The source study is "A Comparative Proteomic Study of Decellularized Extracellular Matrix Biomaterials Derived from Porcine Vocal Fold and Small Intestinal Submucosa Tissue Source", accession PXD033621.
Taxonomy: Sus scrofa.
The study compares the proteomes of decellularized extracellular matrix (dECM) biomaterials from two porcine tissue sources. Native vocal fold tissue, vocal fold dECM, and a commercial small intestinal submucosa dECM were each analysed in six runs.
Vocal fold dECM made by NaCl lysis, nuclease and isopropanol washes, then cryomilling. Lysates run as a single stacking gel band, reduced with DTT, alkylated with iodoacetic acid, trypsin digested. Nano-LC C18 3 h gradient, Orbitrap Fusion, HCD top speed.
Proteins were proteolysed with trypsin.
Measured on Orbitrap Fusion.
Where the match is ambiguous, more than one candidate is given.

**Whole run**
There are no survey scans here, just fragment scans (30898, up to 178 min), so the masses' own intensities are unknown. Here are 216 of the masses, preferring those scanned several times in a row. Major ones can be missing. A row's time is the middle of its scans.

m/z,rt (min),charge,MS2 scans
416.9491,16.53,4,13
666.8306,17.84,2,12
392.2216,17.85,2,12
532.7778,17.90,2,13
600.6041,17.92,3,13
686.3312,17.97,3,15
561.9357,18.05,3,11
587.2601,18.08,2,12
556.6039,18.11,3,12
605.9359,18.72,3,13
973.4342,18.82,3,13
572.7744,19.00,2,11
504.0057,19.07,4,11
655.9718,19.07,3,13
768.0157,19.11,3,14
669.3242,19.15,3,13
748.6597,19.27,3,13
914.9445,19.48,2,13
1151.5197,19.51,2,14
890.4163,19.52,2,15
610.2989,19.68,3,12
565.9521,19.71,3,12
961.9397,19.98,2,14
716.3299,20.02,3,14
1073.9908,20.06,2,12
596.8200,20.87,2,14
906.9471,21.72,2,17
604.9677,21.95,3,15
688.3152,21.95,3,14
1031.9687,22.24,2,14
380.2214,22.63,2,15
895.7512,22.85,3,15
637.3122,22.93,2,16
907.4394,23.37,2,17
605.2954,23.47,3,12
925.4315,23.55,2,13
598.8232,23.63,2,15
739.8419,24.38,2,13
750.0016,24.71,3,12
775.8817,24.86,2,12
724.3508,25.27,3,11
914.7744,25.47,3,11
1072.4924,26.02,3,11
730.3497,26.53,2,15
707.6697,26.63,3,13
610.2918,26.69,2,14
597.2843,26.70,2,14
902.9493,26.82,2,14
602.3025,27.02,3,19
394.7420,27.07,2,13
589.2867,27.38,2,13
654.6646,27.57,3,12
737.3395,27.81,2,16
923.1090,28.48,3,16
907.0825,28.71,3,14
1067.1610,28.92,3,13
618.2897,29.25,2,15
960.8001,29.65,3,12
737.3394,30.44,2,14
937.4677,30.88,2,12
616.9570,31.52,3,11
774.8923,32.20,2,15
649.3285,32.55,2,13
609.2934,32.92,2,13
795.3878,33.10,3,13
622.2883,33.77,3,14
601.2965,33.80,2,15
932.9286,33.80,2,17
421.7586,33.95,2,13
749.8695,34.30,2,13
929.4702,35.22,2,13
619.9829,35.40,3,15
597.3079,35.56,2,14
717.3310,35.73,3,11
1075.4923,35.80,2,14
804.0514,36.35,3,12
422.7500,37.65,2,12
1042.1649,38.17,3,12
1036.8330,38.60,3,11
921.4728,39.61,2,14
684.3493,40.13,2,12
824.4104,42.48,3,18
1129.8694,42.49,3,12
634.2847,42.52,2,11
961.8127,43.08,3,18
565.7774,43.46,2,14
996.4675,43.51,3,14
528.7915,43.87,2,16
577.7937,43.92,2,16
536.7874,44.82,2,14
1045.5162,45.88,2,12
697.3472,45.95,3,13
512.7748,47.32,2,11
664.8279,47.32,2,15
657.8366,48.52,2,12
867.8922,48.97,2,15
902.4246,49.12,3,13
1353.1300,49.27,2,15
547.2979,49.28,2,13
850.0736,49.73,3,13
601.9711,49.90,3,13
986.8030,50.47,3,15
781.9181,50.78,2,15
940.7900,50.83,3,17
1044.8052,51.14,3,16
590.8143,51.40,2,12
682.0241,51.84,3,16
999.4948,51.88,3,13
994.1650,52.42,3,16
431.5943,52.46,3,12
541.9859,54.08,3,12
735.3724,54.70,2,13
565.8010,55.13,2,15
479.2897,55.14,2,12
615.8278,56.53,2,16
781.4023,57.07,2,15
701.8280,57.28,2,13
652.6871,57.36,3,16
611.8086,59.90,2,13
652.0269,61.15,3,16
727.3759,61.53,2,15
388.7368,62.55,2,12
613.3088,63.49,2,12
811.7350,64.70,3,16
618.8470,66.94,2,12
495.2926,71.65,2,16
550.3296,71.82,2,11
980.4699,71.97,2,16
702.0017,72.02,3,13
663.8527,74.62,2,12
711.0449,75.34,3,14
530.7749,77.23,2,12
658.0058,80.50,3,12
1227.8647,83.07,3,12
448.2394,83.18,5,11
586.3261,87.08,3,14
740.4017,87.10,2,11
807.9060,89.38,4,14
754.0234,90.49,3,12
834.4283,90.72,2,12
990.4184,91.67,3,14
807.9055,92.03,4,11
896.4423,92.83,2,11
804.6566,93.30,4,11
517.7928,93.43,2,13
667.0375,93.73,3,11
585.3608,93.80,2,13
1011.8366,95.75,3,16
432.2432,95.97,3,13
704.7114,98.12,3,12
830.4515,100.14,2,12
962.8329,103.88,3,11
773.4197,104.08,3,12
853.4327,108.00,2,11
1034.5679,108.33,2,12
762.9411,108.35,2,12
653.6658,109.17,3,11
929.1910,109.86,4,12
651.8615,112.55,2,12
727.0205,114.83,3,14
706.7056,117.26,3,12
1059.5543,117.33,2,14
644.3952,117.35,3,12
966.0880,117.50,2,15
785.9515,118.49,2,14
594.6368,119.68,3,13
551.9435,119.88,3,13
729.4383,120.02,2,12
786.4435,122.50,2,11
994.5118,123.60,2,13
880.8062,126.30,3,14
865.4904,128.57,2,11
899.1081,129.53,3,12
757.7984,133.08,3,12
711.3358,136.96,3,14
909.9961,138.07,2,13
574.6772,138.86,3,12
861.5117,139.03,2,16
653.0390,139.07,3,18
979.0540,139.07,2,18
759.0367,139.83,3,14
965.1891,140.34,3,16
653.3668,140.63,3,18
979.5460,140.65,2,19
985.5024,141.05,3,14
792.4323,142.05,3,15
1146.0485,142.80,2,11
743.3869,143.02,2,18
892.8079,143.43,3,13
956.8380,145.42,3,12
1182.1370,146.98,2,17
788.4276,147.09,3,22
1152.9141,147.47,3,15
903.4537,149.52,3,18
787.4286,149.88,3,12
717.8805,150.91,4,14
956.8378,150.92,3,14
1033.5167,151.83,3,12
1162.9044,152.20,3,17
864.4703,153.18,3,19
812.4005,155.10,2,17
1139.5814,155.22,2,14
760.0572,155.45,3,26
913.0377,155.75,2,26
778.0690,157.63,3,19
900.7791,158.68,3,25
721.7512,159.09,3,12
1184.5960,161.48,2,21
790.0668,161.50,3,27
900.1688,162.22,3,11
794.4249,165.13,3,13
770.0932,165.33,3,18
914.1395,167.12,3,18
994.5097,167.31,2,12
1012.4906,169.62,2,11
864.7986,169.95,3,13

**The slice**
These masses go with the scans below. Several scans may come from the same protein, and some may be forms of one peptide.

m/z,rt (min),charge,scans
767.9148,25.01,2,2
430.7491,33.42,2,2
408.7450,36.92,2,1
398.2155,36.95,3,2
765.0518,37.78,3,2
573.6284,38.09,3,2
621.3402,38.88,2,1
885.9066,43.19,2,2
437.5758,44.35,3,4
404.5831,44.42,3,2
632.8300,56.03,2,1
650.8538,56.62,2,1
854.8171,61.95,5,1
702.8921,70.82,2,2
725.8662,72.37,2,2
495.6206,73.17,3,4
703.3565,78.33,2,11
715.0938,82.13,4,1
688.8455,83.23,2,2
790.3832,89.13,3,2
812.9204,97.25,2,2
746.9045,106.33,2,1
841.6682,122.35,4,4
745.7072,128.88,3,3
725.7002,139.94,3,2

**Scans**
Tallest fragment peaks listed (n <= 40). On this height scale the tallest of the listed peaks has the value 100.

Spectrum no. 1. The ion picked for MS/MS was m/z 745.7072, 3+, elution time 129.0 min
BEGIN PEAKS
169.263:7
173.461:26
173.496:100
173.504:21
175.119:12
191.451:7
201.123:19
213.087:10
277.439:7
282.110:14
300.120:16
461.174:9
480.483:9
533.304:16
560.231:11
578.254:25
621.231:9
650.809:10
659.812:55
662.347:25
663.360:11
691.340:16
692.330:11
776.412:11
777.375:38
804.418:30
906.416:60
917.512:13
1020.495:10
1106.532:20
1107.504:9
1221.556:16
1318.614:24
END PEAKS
Peak assignments:
ion	m/z
y1	175.119
y5	533.304
y6	662.347
y7	777.375
y8	906.416
y10	1106.532
y11	1221.556
y12	1318.614
y12^2	659.812
b5	578.254
b6	691.340
b7	804.418
y12-H2O^2	650.809
b4-H2O	461.174
a2	201.123
int(PD)	213.087
int(PDS-H2O)	282.110
int(PDS)	300.120
Suggested sequence: DLSM(diox)VILLPDSIEDESTGLR
P(correct): 85%
Source protein: Leukocyte elastase inhibitor (SERPINB1, P80229)

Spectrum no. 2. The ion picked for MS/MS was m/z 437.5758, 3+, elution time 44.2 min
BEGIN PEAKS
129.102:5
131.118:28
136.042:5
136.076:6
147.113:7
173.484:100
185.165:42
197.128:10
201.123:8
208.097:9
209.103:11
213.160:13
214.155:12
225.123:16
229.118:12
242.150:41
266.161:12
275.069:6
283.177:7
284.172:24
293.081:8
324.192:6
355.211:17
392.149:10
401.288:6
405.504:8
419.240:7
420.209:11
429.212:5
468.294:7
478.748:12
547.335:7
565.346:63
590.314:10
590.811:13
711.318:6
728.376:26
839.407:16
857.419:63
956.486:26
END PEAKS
Peak assignments:
ion	m/z
y1	147.113
y2	284.172
y3	355.211
y4	468.294
y5	565.346
y5^2	283.177
y6	728.376
y7	857.419
y7^2	429.212
y8	956.486
y8^2	478.748
b2	242.150
y1-H2O	129.102
y2-H2O	266.161
y7-H2O	839.407
y7-H2O^2	420.209
y10-H2O^2	590.314
y10-NH3^2	590.811
b2-NH3	225.123
a2	214.155
int(IV-CO)	185.165
int(VE-CO)	201.123
int(AH)	209.103
int(IV)	213.160
int(VE)	229.118
int(EM(diox)-H2O)	275.069
int(EM(diox))	293.081
int(VEM(diox))	392.149
int(PLAH)	419.240
Suggested sequence: LQIVEM(diox)PLAHK
P(correct): 90%
Source protein: Serpin H1 (A0A480U2E1)

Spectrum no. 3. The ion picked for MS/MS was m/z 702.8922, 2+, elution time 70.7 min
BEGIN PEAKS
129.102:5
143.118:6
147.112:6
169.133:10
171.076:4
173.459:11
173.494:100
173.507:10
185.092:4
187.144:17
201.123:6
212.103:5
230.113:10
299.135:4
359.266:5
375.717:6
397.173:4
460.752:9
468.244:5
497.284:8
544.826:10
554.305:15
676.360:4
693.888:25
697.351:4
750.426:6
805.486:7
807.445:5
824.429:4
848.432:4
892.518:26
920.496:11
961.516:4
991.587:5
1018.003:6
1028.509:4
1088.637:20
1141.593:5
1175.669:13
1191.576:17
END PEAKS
Peak assignments:
ion	m/z
y1	147.112
y3	359.266
y7	805.486
y8	892.518
y9	991.587
y10	1088.637
y10^2	544.826
y11	1175.669
b2	230.113
y1-H2O	129.102
b2-H2O	212.103
b3-H2O	299.135
b4-NH3	397.173
b10-H2O	1028.509
b11-H2O	1141.593
precursor-H2O^2	693.888
Suggested sequence: QTSPVSAM(diox)LVLVK
P(correct): 85%
Source protein: EGF-containing fibulin-like extracellular matrix protein 1 (EFEMP1, A0A4X1WBU1)

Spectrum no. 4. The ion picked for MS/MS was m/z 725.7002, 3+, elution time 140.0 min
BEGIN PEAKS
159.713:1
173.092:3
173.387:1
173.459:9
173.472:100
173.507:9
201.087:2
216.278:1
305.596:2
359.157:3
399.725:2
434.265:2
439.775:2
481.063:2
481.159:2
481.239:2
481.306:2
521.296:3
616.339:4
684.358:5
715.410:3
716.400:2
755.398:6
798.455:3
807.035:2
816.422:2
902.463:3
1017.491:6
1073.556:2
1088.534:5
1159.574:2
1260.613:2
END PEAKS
Peak assignments:
ion	m/z
y4	434.265
y5	521.296
y6	684.358
y7	755.398
y8	902.463
y9	1017.491
y10	1088.534
y11	1159.574
y12	1260.613
b2	201.087
b7	816.422
a2	173.092
int(TAAD)	359.157
int(PLYEL)	616.339
int(PLYELV)	715.410
Suggested sequence: AEPLYELVTAADFAYSSTVK
P(correct): 99%
Source protein: Complement component C8 beta chain (C8B, A0A287AT36)

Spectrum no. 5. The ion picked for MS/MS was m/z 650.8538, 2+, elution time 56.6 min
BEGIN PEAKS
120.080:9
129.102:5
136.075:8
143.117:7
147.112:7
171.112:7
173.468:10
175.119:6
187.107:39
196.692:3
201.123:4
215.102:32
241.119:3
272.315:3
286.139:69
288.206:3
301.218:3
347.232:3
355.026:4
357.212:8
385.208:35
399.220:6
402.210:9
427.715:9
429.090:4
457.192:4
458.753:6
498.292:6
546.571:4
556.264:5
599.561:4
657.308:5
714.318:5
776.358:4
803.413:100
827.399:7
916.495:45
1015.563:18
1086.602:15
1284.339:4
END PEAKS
Peak assignments:
ion	m/z
y1	147.112
y3	347.232
y7	803.413
y7^2	402.210
y8	916.495
y8^2	458.753
y9	1015.563
y10	1086.602
b2	215.102
b3	286.139
b4	385.208
b5	498.292
y1-H2O	129.102
a2	187.107
a4	357.212
int(VA-CO)	143.117
int(VA)	171.112
int(VT)	201.123
int(PETE)	457.192
int(PETEV)	556.264
int(PETEVT)	657.308
Suggested sequence: DVAVLPETEVTK
P(correct): 99%
Source protein: Microtubule-associated protein (A0A480TI18)

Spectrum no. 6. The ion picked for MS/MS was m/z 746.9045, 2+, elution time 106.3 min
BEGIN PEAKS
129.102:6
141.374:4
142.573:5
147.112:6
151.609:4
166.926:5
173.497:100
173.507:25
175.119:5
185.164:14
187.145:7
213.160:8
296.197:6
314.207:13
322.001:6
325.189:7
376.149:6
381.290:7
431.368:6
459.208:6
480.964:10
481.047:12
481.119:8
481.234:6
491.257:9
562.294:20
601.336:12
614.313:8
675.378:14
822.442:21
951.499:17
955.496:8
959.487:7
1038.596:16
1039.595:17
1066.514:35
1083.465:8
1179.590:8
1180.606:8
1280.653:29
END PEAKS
Peak assignments:
ion	m/z
y1	175.119
y4	491.257
y5	562.294
y6	675.378
y7	822.442
y9	1066.514
y10	1179.590
y11	1280.653
b2	213.160
b3	314.207
b3-H2O	296.197
a2	185.164
int(TLDE)	459.208
Suggested sequence: LVTLDEFLASTQR
P(correct): 99%
Source protein: Nucleobindin-1 (NUCB1, A0A8D0R5B8)

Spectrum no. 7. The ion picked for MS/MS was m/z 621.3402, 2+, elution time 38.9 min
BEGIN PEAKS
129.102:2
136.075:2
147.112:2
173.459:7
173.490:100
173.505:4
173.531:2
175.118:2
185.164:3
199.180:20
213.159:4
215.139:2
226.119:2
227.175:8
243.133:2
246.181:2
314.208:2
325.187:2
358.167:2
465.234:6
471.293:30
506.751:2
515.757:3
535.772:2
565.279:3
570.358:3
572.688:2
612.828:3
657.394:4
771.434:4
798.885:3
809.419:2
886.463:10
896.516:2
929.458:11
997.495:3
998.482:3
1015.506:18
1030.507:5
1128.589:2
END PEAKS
Peak assignments:
ion	m/z
y1	147.112
y2	246.181
y4	471.293
y5	570.358
y6	657.394
y7	771.434
y8	886.463
y9	1015.506
y10	1128.589
b2	227.175
y1-H2O	129.102
y9-H2O	997.495
y9-NH3	998.482
a2	199.180
precursor-NH3^2	612.828
int(VPQ)	325.187
Suggested sequence: ILEDNSVPQVK
P(correct): 99%
Source protein: Pyruvate dehydrogenase E1 component subunit beta (PDHB, A0A4X1VHD7)

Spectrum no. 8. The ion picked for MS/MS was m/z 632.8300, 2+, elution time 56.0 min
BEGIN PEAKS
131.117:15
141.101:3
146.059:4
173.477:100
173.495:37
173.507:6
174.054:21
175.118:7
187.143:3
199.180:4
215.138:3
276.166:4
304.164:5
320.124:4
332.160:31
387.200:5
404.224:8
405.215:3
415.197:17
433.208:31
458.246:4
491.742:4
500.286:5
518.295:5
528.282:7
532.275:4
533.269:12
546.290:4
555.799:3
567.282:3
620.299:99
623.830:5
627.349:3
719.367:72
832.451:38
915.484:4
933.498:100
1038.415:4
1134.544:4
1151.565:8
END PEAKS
Peak assignments:
ion	m/z
y1	175.118
y2	276.166
y3	404.224
y4	533.269
y5	620.299
y6	719.367
y7	832.451
y8	933.498
y9	1151.565
b2	332.160
b3	433.208
b4	546.290
y3-NH3	387.200
y8-H2O	915.484
y8-H2O^2	458.246
y9-NH3	1134.544
y9-H2O^2	567.282
b3-H2O	415.197
b4-H2O	528.282
b5-H2O	627.349
a2	304.164
a3	405.215
a4	518.295
precursor-H2O^2	623.830
int(TL-CO)	187.143
int(TL)	215.138
int(W(diox)T)	320.124
int(W(diox)TLV)	532.275
Suggested sequence: LW(diox)TLVSEQTR
P(correct): 90%
Source protein: Large ribosomal subunit protein uL15 (A0A4X1SN08)

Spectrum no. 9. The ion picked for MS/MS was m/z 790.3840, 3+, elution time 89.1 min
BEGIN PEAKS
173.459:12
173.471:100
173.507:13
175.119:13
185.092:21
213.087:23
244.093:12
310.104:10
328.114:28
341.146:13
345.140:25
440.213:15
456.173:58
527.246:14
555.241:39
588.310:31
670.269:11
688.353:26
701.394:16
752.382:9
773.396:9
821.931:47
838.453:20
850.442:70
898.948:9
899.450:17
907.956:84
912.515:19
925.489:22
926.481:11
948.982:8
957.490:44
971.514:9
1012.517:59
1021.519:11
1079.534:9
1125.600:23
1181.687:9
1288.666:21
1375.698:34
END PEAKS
Peak assignments:
ion	m/z
y1	175.119
y5	588.310
y6	701.394
y7	838.453
y8	925.489
y9	1012.517
y10	1125.600
y11	1288.666
y12	1375.698
y12^2	688.353
y15^2	821.931
y16^2	850.442
y17^2	907.956
y18^2	957.490
y19^2	1021.519
b2	213.087
b3	328.114
b4	456.173
b5	555.241
b6	670.269
y17-H2O^2	898.948
y17-NH3^2	899.450
y18-NH3^2	948.982
b3-H2O	310.104
a2	185.092
a5	527.246
int(DQ)	244.093
int(PDQ)	341.146
int(PDQV)	440.213
Suggested sequence: DPDQVDGPGLSYLSSHIANVER
P(correct): 99%
Source protein: Gelsolin (GSN, P20305)

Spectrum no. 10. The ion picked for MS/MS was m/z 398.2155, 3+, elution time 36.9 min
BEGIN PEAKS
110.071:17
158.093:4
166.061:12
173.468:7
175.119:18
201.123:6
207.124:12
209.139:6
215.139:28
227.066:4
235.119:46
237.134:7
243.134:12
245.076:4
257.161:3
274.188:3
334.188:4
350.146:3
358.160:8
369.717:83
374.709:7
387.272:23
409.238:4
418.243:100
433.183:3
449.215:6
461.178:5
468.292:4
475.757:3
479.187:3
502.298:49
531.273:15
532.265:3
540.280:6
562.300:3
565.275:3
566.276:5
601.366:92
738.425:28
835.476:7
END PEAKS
Peak assignments:
ion	m/z
y1	175.119
y2	274.188
y3	387.272
y4	502.298
y5	601.366
y6	738.425
y6^2	369.717
y7	835.476
y7^2	418.243
y8^2	475.757
y9^2	540.280
b2	243.134
b3	358.160
y1-NH3	158.093
y2-NH3	257.161
y7-H2O^2	409.238
y9-H2O^2	531.273
a2	215.139
int(PH-CO)	207.124
int(HV-CO)	209.139
int(ED-H2O)	227.066
int(PH)	235.119
int(HV)	237.134
int(ED)	245.076
int(PHV)	334.188
int(DPH)	350.146
int(DPHV)	449.215
int(EDPH)	479.187
int(PHVDI)	562.300
immonium H	110.071
Suggested sequence: LEDPHVDIVR
P(correct): 99%
Source protein: Transmembrane protein 43 (TMEM43, A0A481D3P3)

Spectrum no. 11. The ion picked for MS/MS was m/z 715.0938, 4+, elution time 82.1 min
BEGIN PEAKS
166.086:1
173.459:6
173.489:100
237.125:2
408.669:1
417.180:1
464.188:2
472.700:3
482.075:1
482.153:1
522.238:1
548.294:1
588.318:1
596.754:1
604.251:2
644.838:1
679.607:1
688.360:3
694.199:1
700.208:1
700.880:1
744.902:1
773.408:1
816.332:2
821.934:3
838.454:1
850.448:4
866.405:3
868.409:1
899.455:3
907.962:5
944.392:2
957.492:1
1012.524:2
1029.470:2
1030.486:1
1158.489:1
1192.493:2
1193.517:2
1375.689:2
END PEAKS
Compared with scan 9, this peptide measures about 488.22 Da heavier. Recurring here: that scan's y7, y9, y12, y12^2, y15^2, y16^2, y17^2 and y18^2. Shifted by that mass: that scan's b3 to 816.332 (b6 here), b4 to 944.392 (b7 here), b6 to 1158.489 (b9 here).
Peak assignments:
ion	m/z
y5	588.318
y7	838.454
y9	1012.524
y11^2	644.838
y12	1375.689
y12^2	688.360
y13^2	744.902
y14^2	773.408
y15^2	821.934
y15^3	548.294
y16^2	850.448
y17^2	907.962
y18^2	957.492
b4	604.251
b6	816.332
b6^2	408.669
b7	944.392
b7^2	472.700
b8^2	522.238
b9	1158.489
y17-NH3^2	899.455
b7-NH3^2	464.188
Suggested sequence: NW(diox)RDPDQVDGPGLSYLSSHIANVER
P(correct): 85%
Source protein: Gelsolin (GSN, P20305)

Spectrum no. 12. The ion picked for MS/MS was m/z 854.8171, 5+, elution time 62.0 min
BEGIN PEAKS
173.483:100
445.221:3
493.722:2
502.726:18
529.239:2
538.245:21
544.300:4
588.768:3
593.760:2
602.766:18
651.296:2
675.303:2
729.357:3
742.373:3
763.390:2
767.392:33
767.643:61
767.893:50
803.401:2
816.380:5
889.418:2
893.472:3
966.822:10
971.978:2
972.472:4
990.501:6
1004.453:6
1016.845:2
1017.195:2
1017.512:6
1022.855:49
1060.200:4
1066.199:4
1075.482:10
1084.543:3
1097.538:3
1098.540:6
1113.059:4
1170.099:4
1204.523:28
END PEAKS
Peak assignments:
ion	m/z
y6	675.303
y7	803.401
y15^2	816.380
y18^2	971.978
y20^2	1084.543
y21^2	1113.059
y21^3	742.373
y25^3	893.472
y27^3	966.822
y28^3	990.501
y29^3	1022.855
b5	544.300
b8	889.418
b9	1004.453
b9^2	502.726
b10	1075.482
b10^2	538.245
b11	1204.523
b11^2	602.766
b12^2	651.296
y5-NH3	529.239
b9-H2O^2	493.722
b11-H2O^2	593.760
y18^2 13C	972.472
Suggested sequence: AHVHVSEEDAEPAGM(diox)LQVLGPKPTLPEGTEDTVKEDAANR
P(correct): 35%
Source protein: Gelsolin (GSN, P20305), if the peptide is right

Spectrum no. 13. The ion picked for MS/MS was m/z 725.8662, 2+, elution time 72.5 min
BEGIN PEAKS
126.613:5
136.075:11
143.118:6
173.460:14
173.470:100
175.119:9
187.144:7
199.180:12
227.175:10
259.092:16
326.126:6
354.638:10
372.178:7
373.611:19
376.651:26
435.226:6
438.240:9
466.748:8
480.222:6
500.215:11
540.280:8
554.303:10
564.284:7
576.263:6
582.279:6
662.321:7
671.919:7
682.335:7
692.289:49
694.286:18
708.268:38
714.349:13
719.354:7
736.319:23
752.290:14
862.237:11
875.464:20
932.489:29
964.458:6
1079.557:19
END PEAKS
Peak assignments: no ion series assigned
Suggested sequence: unknown

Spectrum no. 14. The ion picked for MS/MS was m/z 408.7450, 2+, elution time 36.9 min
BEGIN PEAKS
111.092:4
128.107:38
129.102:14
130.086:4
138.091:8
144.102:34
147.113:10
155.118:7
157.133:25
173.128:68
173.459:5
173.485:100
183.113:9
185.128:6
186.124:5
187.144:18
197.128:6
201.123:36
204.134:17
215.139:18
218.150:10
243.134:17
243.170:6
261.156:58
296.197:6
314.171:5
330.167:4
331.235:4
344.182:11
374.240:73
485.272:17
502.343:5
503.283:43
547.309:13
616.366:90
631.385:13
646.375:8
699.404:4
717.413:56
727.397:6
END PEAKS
Peak assignments:
ion	m/z
y1	147.113
y2	204.134
y3	261.156
y4	374.240
y5	503.283
y6	616.366
y7	717.413
b2	201.123
y1-H2O	129.102
y1-NH3	130.086
y2-H2O	186.124
y5-H2O	485.272
y7-H2O	699.404
b2-H2O	183.113
b3-H2O	296.197
a2	173.128
int(TL-CO)	187.144
int(TL-H2O)	197.128
int(TL)	215.139
int(LE)	243.134
int(TLE)	344.182
Suggested sequence: VTLELGGK
P(correct): 99%
Source protein: 4-trimethylaminobutyraldehyde dehydrogenase (ALDH9A1, Q29228) (or a close relative)

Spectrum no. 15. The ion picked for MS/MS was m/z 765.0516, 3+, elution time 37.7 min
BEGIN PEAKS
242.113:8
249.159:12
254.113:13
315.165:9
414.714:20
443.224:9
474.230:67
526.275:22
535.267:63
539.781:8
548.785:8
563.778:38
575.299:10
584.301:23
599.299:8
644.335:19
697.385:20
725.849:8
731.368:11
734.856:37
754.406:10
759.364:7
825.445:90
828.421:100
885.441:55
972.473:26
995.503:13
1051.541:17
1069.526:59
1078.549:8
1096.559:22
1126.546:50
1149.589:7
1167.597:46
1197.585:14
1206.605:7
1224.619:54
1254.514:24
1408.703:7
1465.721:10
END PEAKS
Peak assignments: no ion series assigned
Suggested sequence: unknown

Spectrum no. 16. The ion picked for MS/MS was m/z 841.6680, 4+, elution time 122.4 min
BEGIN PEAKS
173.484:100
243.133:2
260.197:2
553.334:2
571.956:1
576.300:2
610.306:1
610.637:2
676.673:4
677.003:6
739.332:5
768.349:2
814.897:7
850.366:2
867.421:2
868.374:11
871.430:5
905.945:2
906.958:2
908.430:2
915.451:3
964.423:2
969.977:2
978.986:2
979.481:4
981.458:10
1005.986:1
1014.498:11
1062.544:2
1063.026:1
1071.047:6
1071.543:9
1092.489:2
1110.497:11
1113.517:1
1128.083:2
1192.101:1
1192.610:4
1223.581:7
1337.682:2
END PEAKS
Peak assignments: no ion series assigned
Suggested sequence: unknown

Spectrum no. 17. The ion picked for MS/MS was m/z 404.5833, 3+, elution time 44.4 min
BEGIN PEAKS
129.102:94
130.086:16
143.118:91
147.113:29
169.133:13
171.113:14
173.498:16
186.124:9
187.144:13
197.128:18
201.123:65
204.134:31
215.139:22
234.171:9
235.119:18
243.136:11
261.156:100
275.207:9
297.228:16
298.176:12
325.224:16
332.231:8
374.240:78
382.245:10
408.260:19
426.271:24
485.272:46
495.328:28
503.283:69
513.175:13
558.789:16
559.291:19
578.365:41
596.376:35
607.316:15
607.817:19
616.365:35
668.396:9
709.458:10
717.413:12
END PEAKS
Compared with scan 14, this peptide measures about 395.25 Da heavier. Shared peaks include scan 14's y1, y2, y3, y4, y5, y6 and y7. Shifted by that mass: scan 14's b2 to 596.376 (b6 here).
Peak assignments:
ion	m/z
y1	147.113
y2	204.134
y3	261.156
y4	374.240
y5	503.283
y6	616.365
y7	717.413
b2	171.113
b5	495.328
b6	596.376
b7	709.458
y1-H2O	129.102
y1-NH3	130.086
y2-H2O	186.124
y5-H2O	485.272
b6-H2O	578.365
a2	143.118
int(PV-CO)	169.133
int(TL-CO)	187.144
int(PV)	197.128
int(VT)	201.123
int(TL)	215.139
int(LE)	243.136
int(PVT)	298.176
int(KPV)	325.224
int(KPVT)	426.271
Suggested sequence: GIKPVTLELGGK
P(correct): 99%
Source protein: 4-trimethylaminobutyraldehyde dehydrogenase (ALDH9A1, Q29228)

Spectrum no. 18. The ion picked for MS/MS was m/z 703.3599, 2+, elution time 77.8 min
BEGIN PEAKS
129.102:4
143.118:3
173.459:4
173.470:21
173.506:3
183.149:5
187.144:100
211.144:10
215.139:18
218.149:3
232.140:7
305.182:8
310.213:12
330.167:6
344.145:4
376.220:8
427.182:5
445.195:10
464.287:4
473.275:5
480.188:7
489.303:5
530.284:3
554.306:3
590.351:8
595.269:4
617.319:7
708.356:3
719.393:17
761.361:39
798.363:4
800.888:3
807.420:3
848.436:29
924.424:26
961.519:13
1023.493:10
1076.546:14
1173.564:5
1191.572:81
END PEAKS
Peak assignments:
ion	m/z
y2	232.140
y4	480.188
y7	761.361
y8	924.424
y9	1023.493
y11^2	617.319
b5-H2O	464.287
Suggested sequence: TAPLVYPLAPC(triox)GR
P(correct): 85%
Source protein: IgG heavy chain (IGHG, L8B0W0)
Probably co-isolated: TIDDLEETLASAK, 2+, precursor 703.36. Ions: b2 215.139, y2 218.149, y3 305.182, b3 330.167, y4 376.220, b4 445.195, y5 489.303, y6 590.351, y7 719.393, y8 848.436, y9 961.519, y10 1076.546, y11 1191.572

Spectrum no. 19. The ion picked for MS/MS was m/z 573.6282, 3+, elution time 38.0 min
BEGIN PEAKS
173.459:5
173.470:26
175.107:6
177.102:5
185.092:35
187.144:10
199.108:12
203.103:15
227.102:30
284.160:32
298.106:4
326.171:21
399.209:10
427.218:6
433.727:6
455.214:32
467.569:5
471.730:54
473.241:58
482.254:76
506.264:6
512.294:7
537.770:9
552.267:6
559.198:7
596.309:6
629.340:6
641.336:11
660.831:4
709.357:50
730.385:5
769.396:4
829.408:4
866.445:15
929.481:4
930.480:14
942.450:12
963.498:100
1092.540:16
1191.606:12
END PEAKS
Peak assignments:
ion	m/z
y3	399.209
y4	512.294
y5	641.336
y6	769.396
y7	866.445
y7^2	433.727
y8	963.498
y8^2	482.254
y9	1092.540
y10	1191.606
y10^2	596.309
y11^2	660.831
y12^2	709.357
y12^3	473.241
y13^3	506.264
b2	203.103
y9-H2O^2	537.770
b2-H2O	185.092
b3-H2O	284.160
a2	175.107
int(PE-CO)	199.108
int(PE)	227.102
int(VPE)	326.171
int(TVPE)	427.218
int(PEVE)	455.214
int(PEVEP)	552.267
Suggested sequence: TTVPEVEPPQEIHSR
P(correct): 99%
Source protein: Desmin (A0A480N9U1)

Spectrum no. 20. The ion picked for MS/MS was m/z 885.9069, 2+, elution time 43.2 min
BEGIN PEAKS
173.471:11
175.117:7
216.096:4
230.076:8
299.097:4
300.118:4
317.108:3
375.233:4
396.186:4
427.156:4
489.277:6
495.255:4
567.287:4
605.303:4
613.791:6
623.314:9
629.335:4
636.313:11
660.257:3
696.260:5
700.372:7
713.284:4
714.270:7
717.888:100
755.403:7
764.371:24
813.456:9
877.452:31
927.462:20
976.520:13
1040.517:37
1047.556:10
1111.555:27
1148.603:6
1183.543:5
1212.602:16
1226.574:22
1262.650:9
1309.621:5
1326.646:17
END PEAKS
Peak assignments:
ion	m/z
y1	175.117
y3	375.233
y4	489.277
y5	636.313
y6	764.371
y7	877.452
y8	1040.517
y9	1111.555
y10	1212.602
y11	1326.646
b2	230.076
b3	317.108
b6	660.257
y6-CH4SO	700.372
y7-CH4SO	813.456
y8-CH4SO	976.520
y9-CH4SO	1047.556
y10-CH4SO	1148.603
y11-CH4SO	1262.650
y11-NH3	1309.621
b3-H2O	299.097
b4-H2O	427.156
b7-H2O	713.284
b7-NH3	714.270
int(SQ)	216.096
Suggested sequence: DNSQNTAYLQM(ox)NSLR
P(correct): 99%
Source protein: IgG heavy chain (IGHG, L8B0W0)

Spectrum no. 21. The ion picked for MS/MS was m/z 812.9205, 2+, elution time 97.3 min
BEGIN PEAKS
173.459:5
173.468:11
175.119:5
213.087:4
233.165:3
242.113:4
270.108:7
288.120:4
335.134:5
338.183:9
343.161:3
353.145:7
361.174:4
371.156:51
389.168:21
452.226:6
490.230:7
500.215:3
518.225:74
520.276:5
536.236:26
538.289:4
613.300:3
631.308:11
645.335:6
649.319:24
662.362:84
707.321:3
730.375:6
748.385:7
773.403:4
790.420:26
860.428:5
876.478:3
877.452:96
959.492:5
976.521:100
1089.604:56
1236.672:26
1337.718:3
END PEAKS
Peak assignments:
ion	m/z
y1	175.119
y2	338.183
y3	452.226
y5	662.362
y6	790.420
y7	877.452
y8	976.521
y9	1089.604
y10	1236.672
y11	1337.718
b3	288.120
b4	389.168
b5	536.236
b6	649.319
b7	748.385
y5-NH3	645.335
y7-NH3	860.428
y8-NH3	959.492
b2-H2O	213.087
b3-H2O	270.108
b4-H2O	371.156
b5-H2O	518.225
b6-H2O	631.308
b7-H2O	730.375
a4	361.174
Suggested sequence: (ac)-STGTFIVSQPLNYR
P(correct): 99%
Source protein: 4-trimethylaminobutyraldehyde dehydrogenase (ALDH9A1, Q29228)

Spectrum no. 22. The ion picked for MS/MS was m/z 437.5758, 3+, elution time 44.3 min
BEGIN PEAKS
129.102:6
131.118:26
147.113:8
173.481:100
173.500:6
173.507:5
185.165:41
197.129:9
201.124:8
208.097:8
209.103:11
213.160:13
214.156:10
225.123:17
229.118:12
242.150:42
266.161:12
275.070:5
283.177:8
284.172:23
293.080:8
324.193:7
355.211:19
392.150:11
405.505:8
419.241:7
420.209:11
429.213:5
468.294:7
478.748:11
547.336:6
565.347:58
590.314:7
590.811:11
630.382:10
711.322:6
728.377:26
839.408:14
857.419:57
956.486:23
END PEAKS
The same precursor as scan 2 and at about the same time. Shared peaks include scan 2's y4, y5, y5^2, y6, y7, y7^2, y8 and y8^2.
Peak assignments:
ion	m/z
y1	147.113
y2	284.172
y3	355.211
y4	468.294
y5	565.347
y5^2	283.177
y6	728.377
y7	857.419
y7^2	429.213
y8	956.486
y8^2	478.748
b2	242.150
y1-H2O	129.102
y2-H2O	266.161
y7-H2O	839.408
y7-H2O^2	420.209
y10-H2O^2	590.314
y10-NH3^2	590.811
b2-NH3	225.123
a2	214.156
int(IV-CO)	185.165
int(VE-CO)	201.124
int(AH)	209.103
int(IV)	213.160
int(VE)	229.118
int(EM(diox)-H2O)	275.070
int(EM(diox))	293.080
int(VEM(diox))	392.150
int(PLAH)	419.241
Suggested sequence: LQIVEM(diox)PLAHK
P(correct): 90%
Source protein: Serpin H1 (A0A480U2E1)

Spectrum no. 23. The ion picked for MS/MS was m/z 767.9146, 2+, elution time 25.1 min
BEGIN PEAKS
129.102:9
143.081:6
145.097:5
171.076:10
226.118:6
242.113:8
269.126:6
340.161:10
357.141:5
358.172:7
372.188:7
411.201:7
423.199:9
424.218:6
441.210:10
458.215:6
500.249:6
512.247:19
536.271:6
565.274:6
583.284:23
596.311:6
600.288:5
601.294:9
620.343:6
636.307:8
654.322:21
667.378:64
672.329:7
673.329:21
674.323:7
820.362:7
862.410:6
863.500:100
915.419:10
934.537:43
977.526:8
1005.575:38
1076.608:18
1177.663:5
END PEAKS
Peak assignments:
ion	m/z
y7	667.378
y9	863.500
y10	934.537
y11	1005.575
y12	1076.608
y13	1177.663
b5	358.172
b8	601.294
b9	672.329
y1-H2O	129.102
b3-H2O	226.118
b5-H2O	340.161
b6-H2O	441.210
b7-H2O	512.247
b8-H2O	583.284
b9-H2O	654.322
a2	145.097
int(AA)	143.081
int(PPASA)	424.218
Suggested sequence: ATAGGTAAAPVPPASAPK
P(correct): 90%
Source protein: Large ribosomal subunit protein eL29 (RPL29, Q95281)

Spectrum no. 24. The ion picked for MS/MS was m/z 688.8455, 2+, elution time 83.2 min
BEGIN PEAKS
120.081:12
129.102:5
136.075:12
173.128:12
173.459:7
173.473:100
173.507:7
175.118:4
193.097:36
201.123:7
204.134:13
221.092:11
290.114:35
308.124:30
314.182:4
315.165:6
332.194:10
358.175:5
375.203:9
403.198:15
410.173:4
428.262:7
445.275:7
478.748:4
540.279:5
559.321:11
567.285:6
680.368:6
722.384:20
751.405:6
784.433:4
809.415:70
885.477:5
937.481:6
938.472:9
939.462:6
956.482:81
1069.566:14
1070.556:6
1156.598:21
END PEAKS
Peak assignments:
ion	m/z
y2	204.134
y3	332.194
y4	445.275
y5	559.321
y6	722.384
y7	809.415
y8	956.482
y8^2	478.748
y9	1069.566
y10	1156.598
b2	221.092
b3	308.124
y1-H2O	129.102
y3-H2O	314.182
y3-NH3	315.165
y8-H2O	938.472
y8-NH3	939.462
b3-H2O	290.114
b4-H2O	403.198
a2	193.097
int(SL-CO)	173.128
int(SL)	201.123
immonium F	120.081
immonium Y	136.075
Suggested sequence: GYSLFSYNLQGK
P(correct): 99%
Source protein: Serum amyloid P-component (APCS, O19063)

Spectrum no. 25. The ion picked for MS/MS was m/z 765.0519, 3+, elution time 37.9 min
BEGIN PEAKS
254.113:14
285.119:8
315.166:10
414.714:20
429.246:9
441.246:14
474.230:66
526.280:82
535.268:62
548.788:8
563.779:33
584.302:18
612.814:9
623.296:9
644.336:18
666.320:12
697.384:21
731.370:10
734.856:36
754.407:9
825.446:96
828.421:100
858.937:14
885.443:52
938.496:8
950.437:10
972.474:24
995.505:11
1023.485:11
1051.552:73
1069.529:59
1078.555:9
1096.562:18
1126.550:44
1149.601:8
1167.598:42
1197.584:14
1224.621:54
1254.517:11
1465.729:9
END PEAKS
Peak assignments: no ion series assigned
Suggested sequence: unidentified

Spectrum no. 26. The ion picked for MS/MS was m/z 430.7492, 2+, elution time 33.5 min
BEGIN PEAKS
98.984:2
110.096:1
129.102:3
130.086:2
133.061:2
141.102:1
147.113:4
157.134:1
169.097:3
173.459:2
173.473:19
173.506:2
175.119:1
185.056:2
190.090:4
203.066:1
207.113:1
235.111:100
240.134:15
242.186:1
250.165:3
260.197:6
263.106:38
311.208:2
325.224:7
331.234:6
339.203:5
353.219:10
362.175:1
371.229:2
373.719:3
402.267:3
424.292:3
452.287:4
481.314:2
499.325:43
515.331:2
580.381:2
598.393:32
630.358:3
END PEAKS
Peak assignments:
ion	m/z
y1	147.113
y2	260.197
y3	331.234
y4	402.267
y5	499.325
y5^2	250.165
y6	598.393
b2	263.106
b3	362.175
y1-H2O	129.102
y1-NH3	130.086
y2-H2O	242.186
a2	235.111
int(PA-CO)	141.102
int(PA)	169.097
int(PAA)	240.134
int(VPAA)	339.203
int(PAAL)	353.219
Suggested sequence: M(diox)VVPAALK
P(correct): 85%
Source protein: Large ribosomal subunit protein uL13 (A0A8D1MQP2)

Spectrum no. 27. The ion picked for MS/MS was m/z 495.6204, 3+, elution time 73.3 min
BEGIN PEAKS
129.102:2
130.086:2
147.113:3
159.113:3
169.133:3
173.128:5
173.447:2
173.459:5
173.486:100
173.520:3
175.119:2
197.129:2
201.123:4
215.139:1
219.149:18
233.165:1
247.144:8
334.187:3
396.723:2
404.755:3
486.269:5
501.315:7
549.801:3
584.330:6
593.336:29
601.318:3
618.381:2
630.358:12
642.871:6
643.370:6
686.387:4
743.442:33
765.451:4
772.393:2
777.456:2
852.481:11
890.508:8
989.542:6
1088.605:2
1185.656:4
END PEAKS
Peak assignments:
ion	m/z
y1	147.113
y6	618.381
y7	765.451
y8	852.481
y9	989.542
y10	1088.605
y11	1185.656
y11^2	593.336
y12^2	642.871
y13^2	686.387
b2	201.123
y1-H2O	129.102
y1-NH3	130.086
y9-H2O^2	486.269
y11-H2O^2	584.330
a2	173.128
int(PVH)	334.187
y12^2 13C	643.370
Suggested sequence: ISVPVHSFASLSIK
P(correct): 99%
Source protein: Desmin (A0A480N9U1)

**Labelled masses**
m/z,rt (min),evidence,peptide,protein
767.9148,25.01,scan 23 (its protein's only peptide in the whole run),ATAGGTAAAPVPPASAPK,RPL29 (rests on one peptide)
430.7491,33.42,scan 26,M(diox)VVPAALK,Large ribosomal subunit protein uL13 (A0A8D1MQP2)
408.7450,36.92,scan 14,VTLELGGK,ALDH9A1 (or a close relative)
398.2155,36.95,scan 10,LEDPHVDIVR,TMEM43
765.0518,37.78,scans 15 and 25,no label,-
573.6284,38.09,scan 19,TTVPEVEPPQEIHSR,Desmin (A0A480N9U1)
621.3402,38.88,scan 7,ILEDNSVPQVK,PDHB
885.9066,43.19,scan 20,DNSQNTAYLQM(ox)NSLR,IGHG
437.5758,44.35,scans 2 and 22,LQIVEM(diox)PLAHK,Serpin H1 (A0A480U2E1)
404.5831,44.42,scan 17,GIKPVTLELGGK,ALDH9A1
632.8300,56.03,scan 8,LW(diox)TLVSEQTR,Large ribosomal subunit protein uL15 (A0A4X1SN08)
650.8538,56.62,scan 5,DVAVLPETEVTK,Microtubule-associated protein (A0A480TI18)
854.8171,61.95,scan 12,AHVHVSEEDAEPAGM(diox)LQVLGPKPTLPEGTEDTVKEDAANR (only a guess),"GSN, if the peptide is right"
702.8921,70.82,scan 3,QTSPVSAM(diox)LVLVK,EFEMP1
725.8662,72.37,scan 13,no label,-
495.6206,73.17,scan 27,ISVPVHSFASLSIK,Desmin (A0A480N9U1)
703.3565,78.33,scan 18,TAPLVYPLAPC(triox)GR,IGHG
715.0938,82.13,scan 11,NW(diox)RDPDQVDGPGLSYLSSHIANVER,GSN
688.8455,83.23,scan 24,GYSLFSYNLQGK,APCS
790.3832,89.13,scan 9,DPDQVDGPGLSYLSSHIANVER,GSN
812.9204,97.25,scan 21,(ac)-STGTFIVSQPLNYR,ALDH9A1
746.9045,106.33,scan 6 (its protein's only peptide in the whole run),LVTLDEFLASTQR,NUCB1 (rests on one peptide)
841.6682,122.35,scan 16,no label,-
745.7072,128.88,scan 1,DLSM(diox)VILLPDSIEDESTGLR,SERPINB1
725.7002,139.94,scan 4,AEPLYELVTAADFAYSSTVK,C8B

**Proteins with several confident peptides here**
- Scans 9 and 11: 2 peptides of Gelsolin (GSN, P20305). These scans cover residues 385-409 of its 772 residues. Scan 12 may belong here too.
- Scans 14, 17 and 21: 3 peptides of 4-trimethylaminobutyraldehyde dehydrogenase (ALDH9A1, Q29228). These scans cover residues 2-15 and 247-258 of its 494 residues. 1 of the peptides could also come from a close relative.
- Scans 18 and 20: 2 peptides of IgG heavy chain (IGHG, L8B0W0). These scans cover residues 92-106 and 136-148 of its 460 residues.
- Scans 19 and 27: 2 peptides of Desmin (A0A480N9U1). These scans cover residues 417-445 of its 480 residues.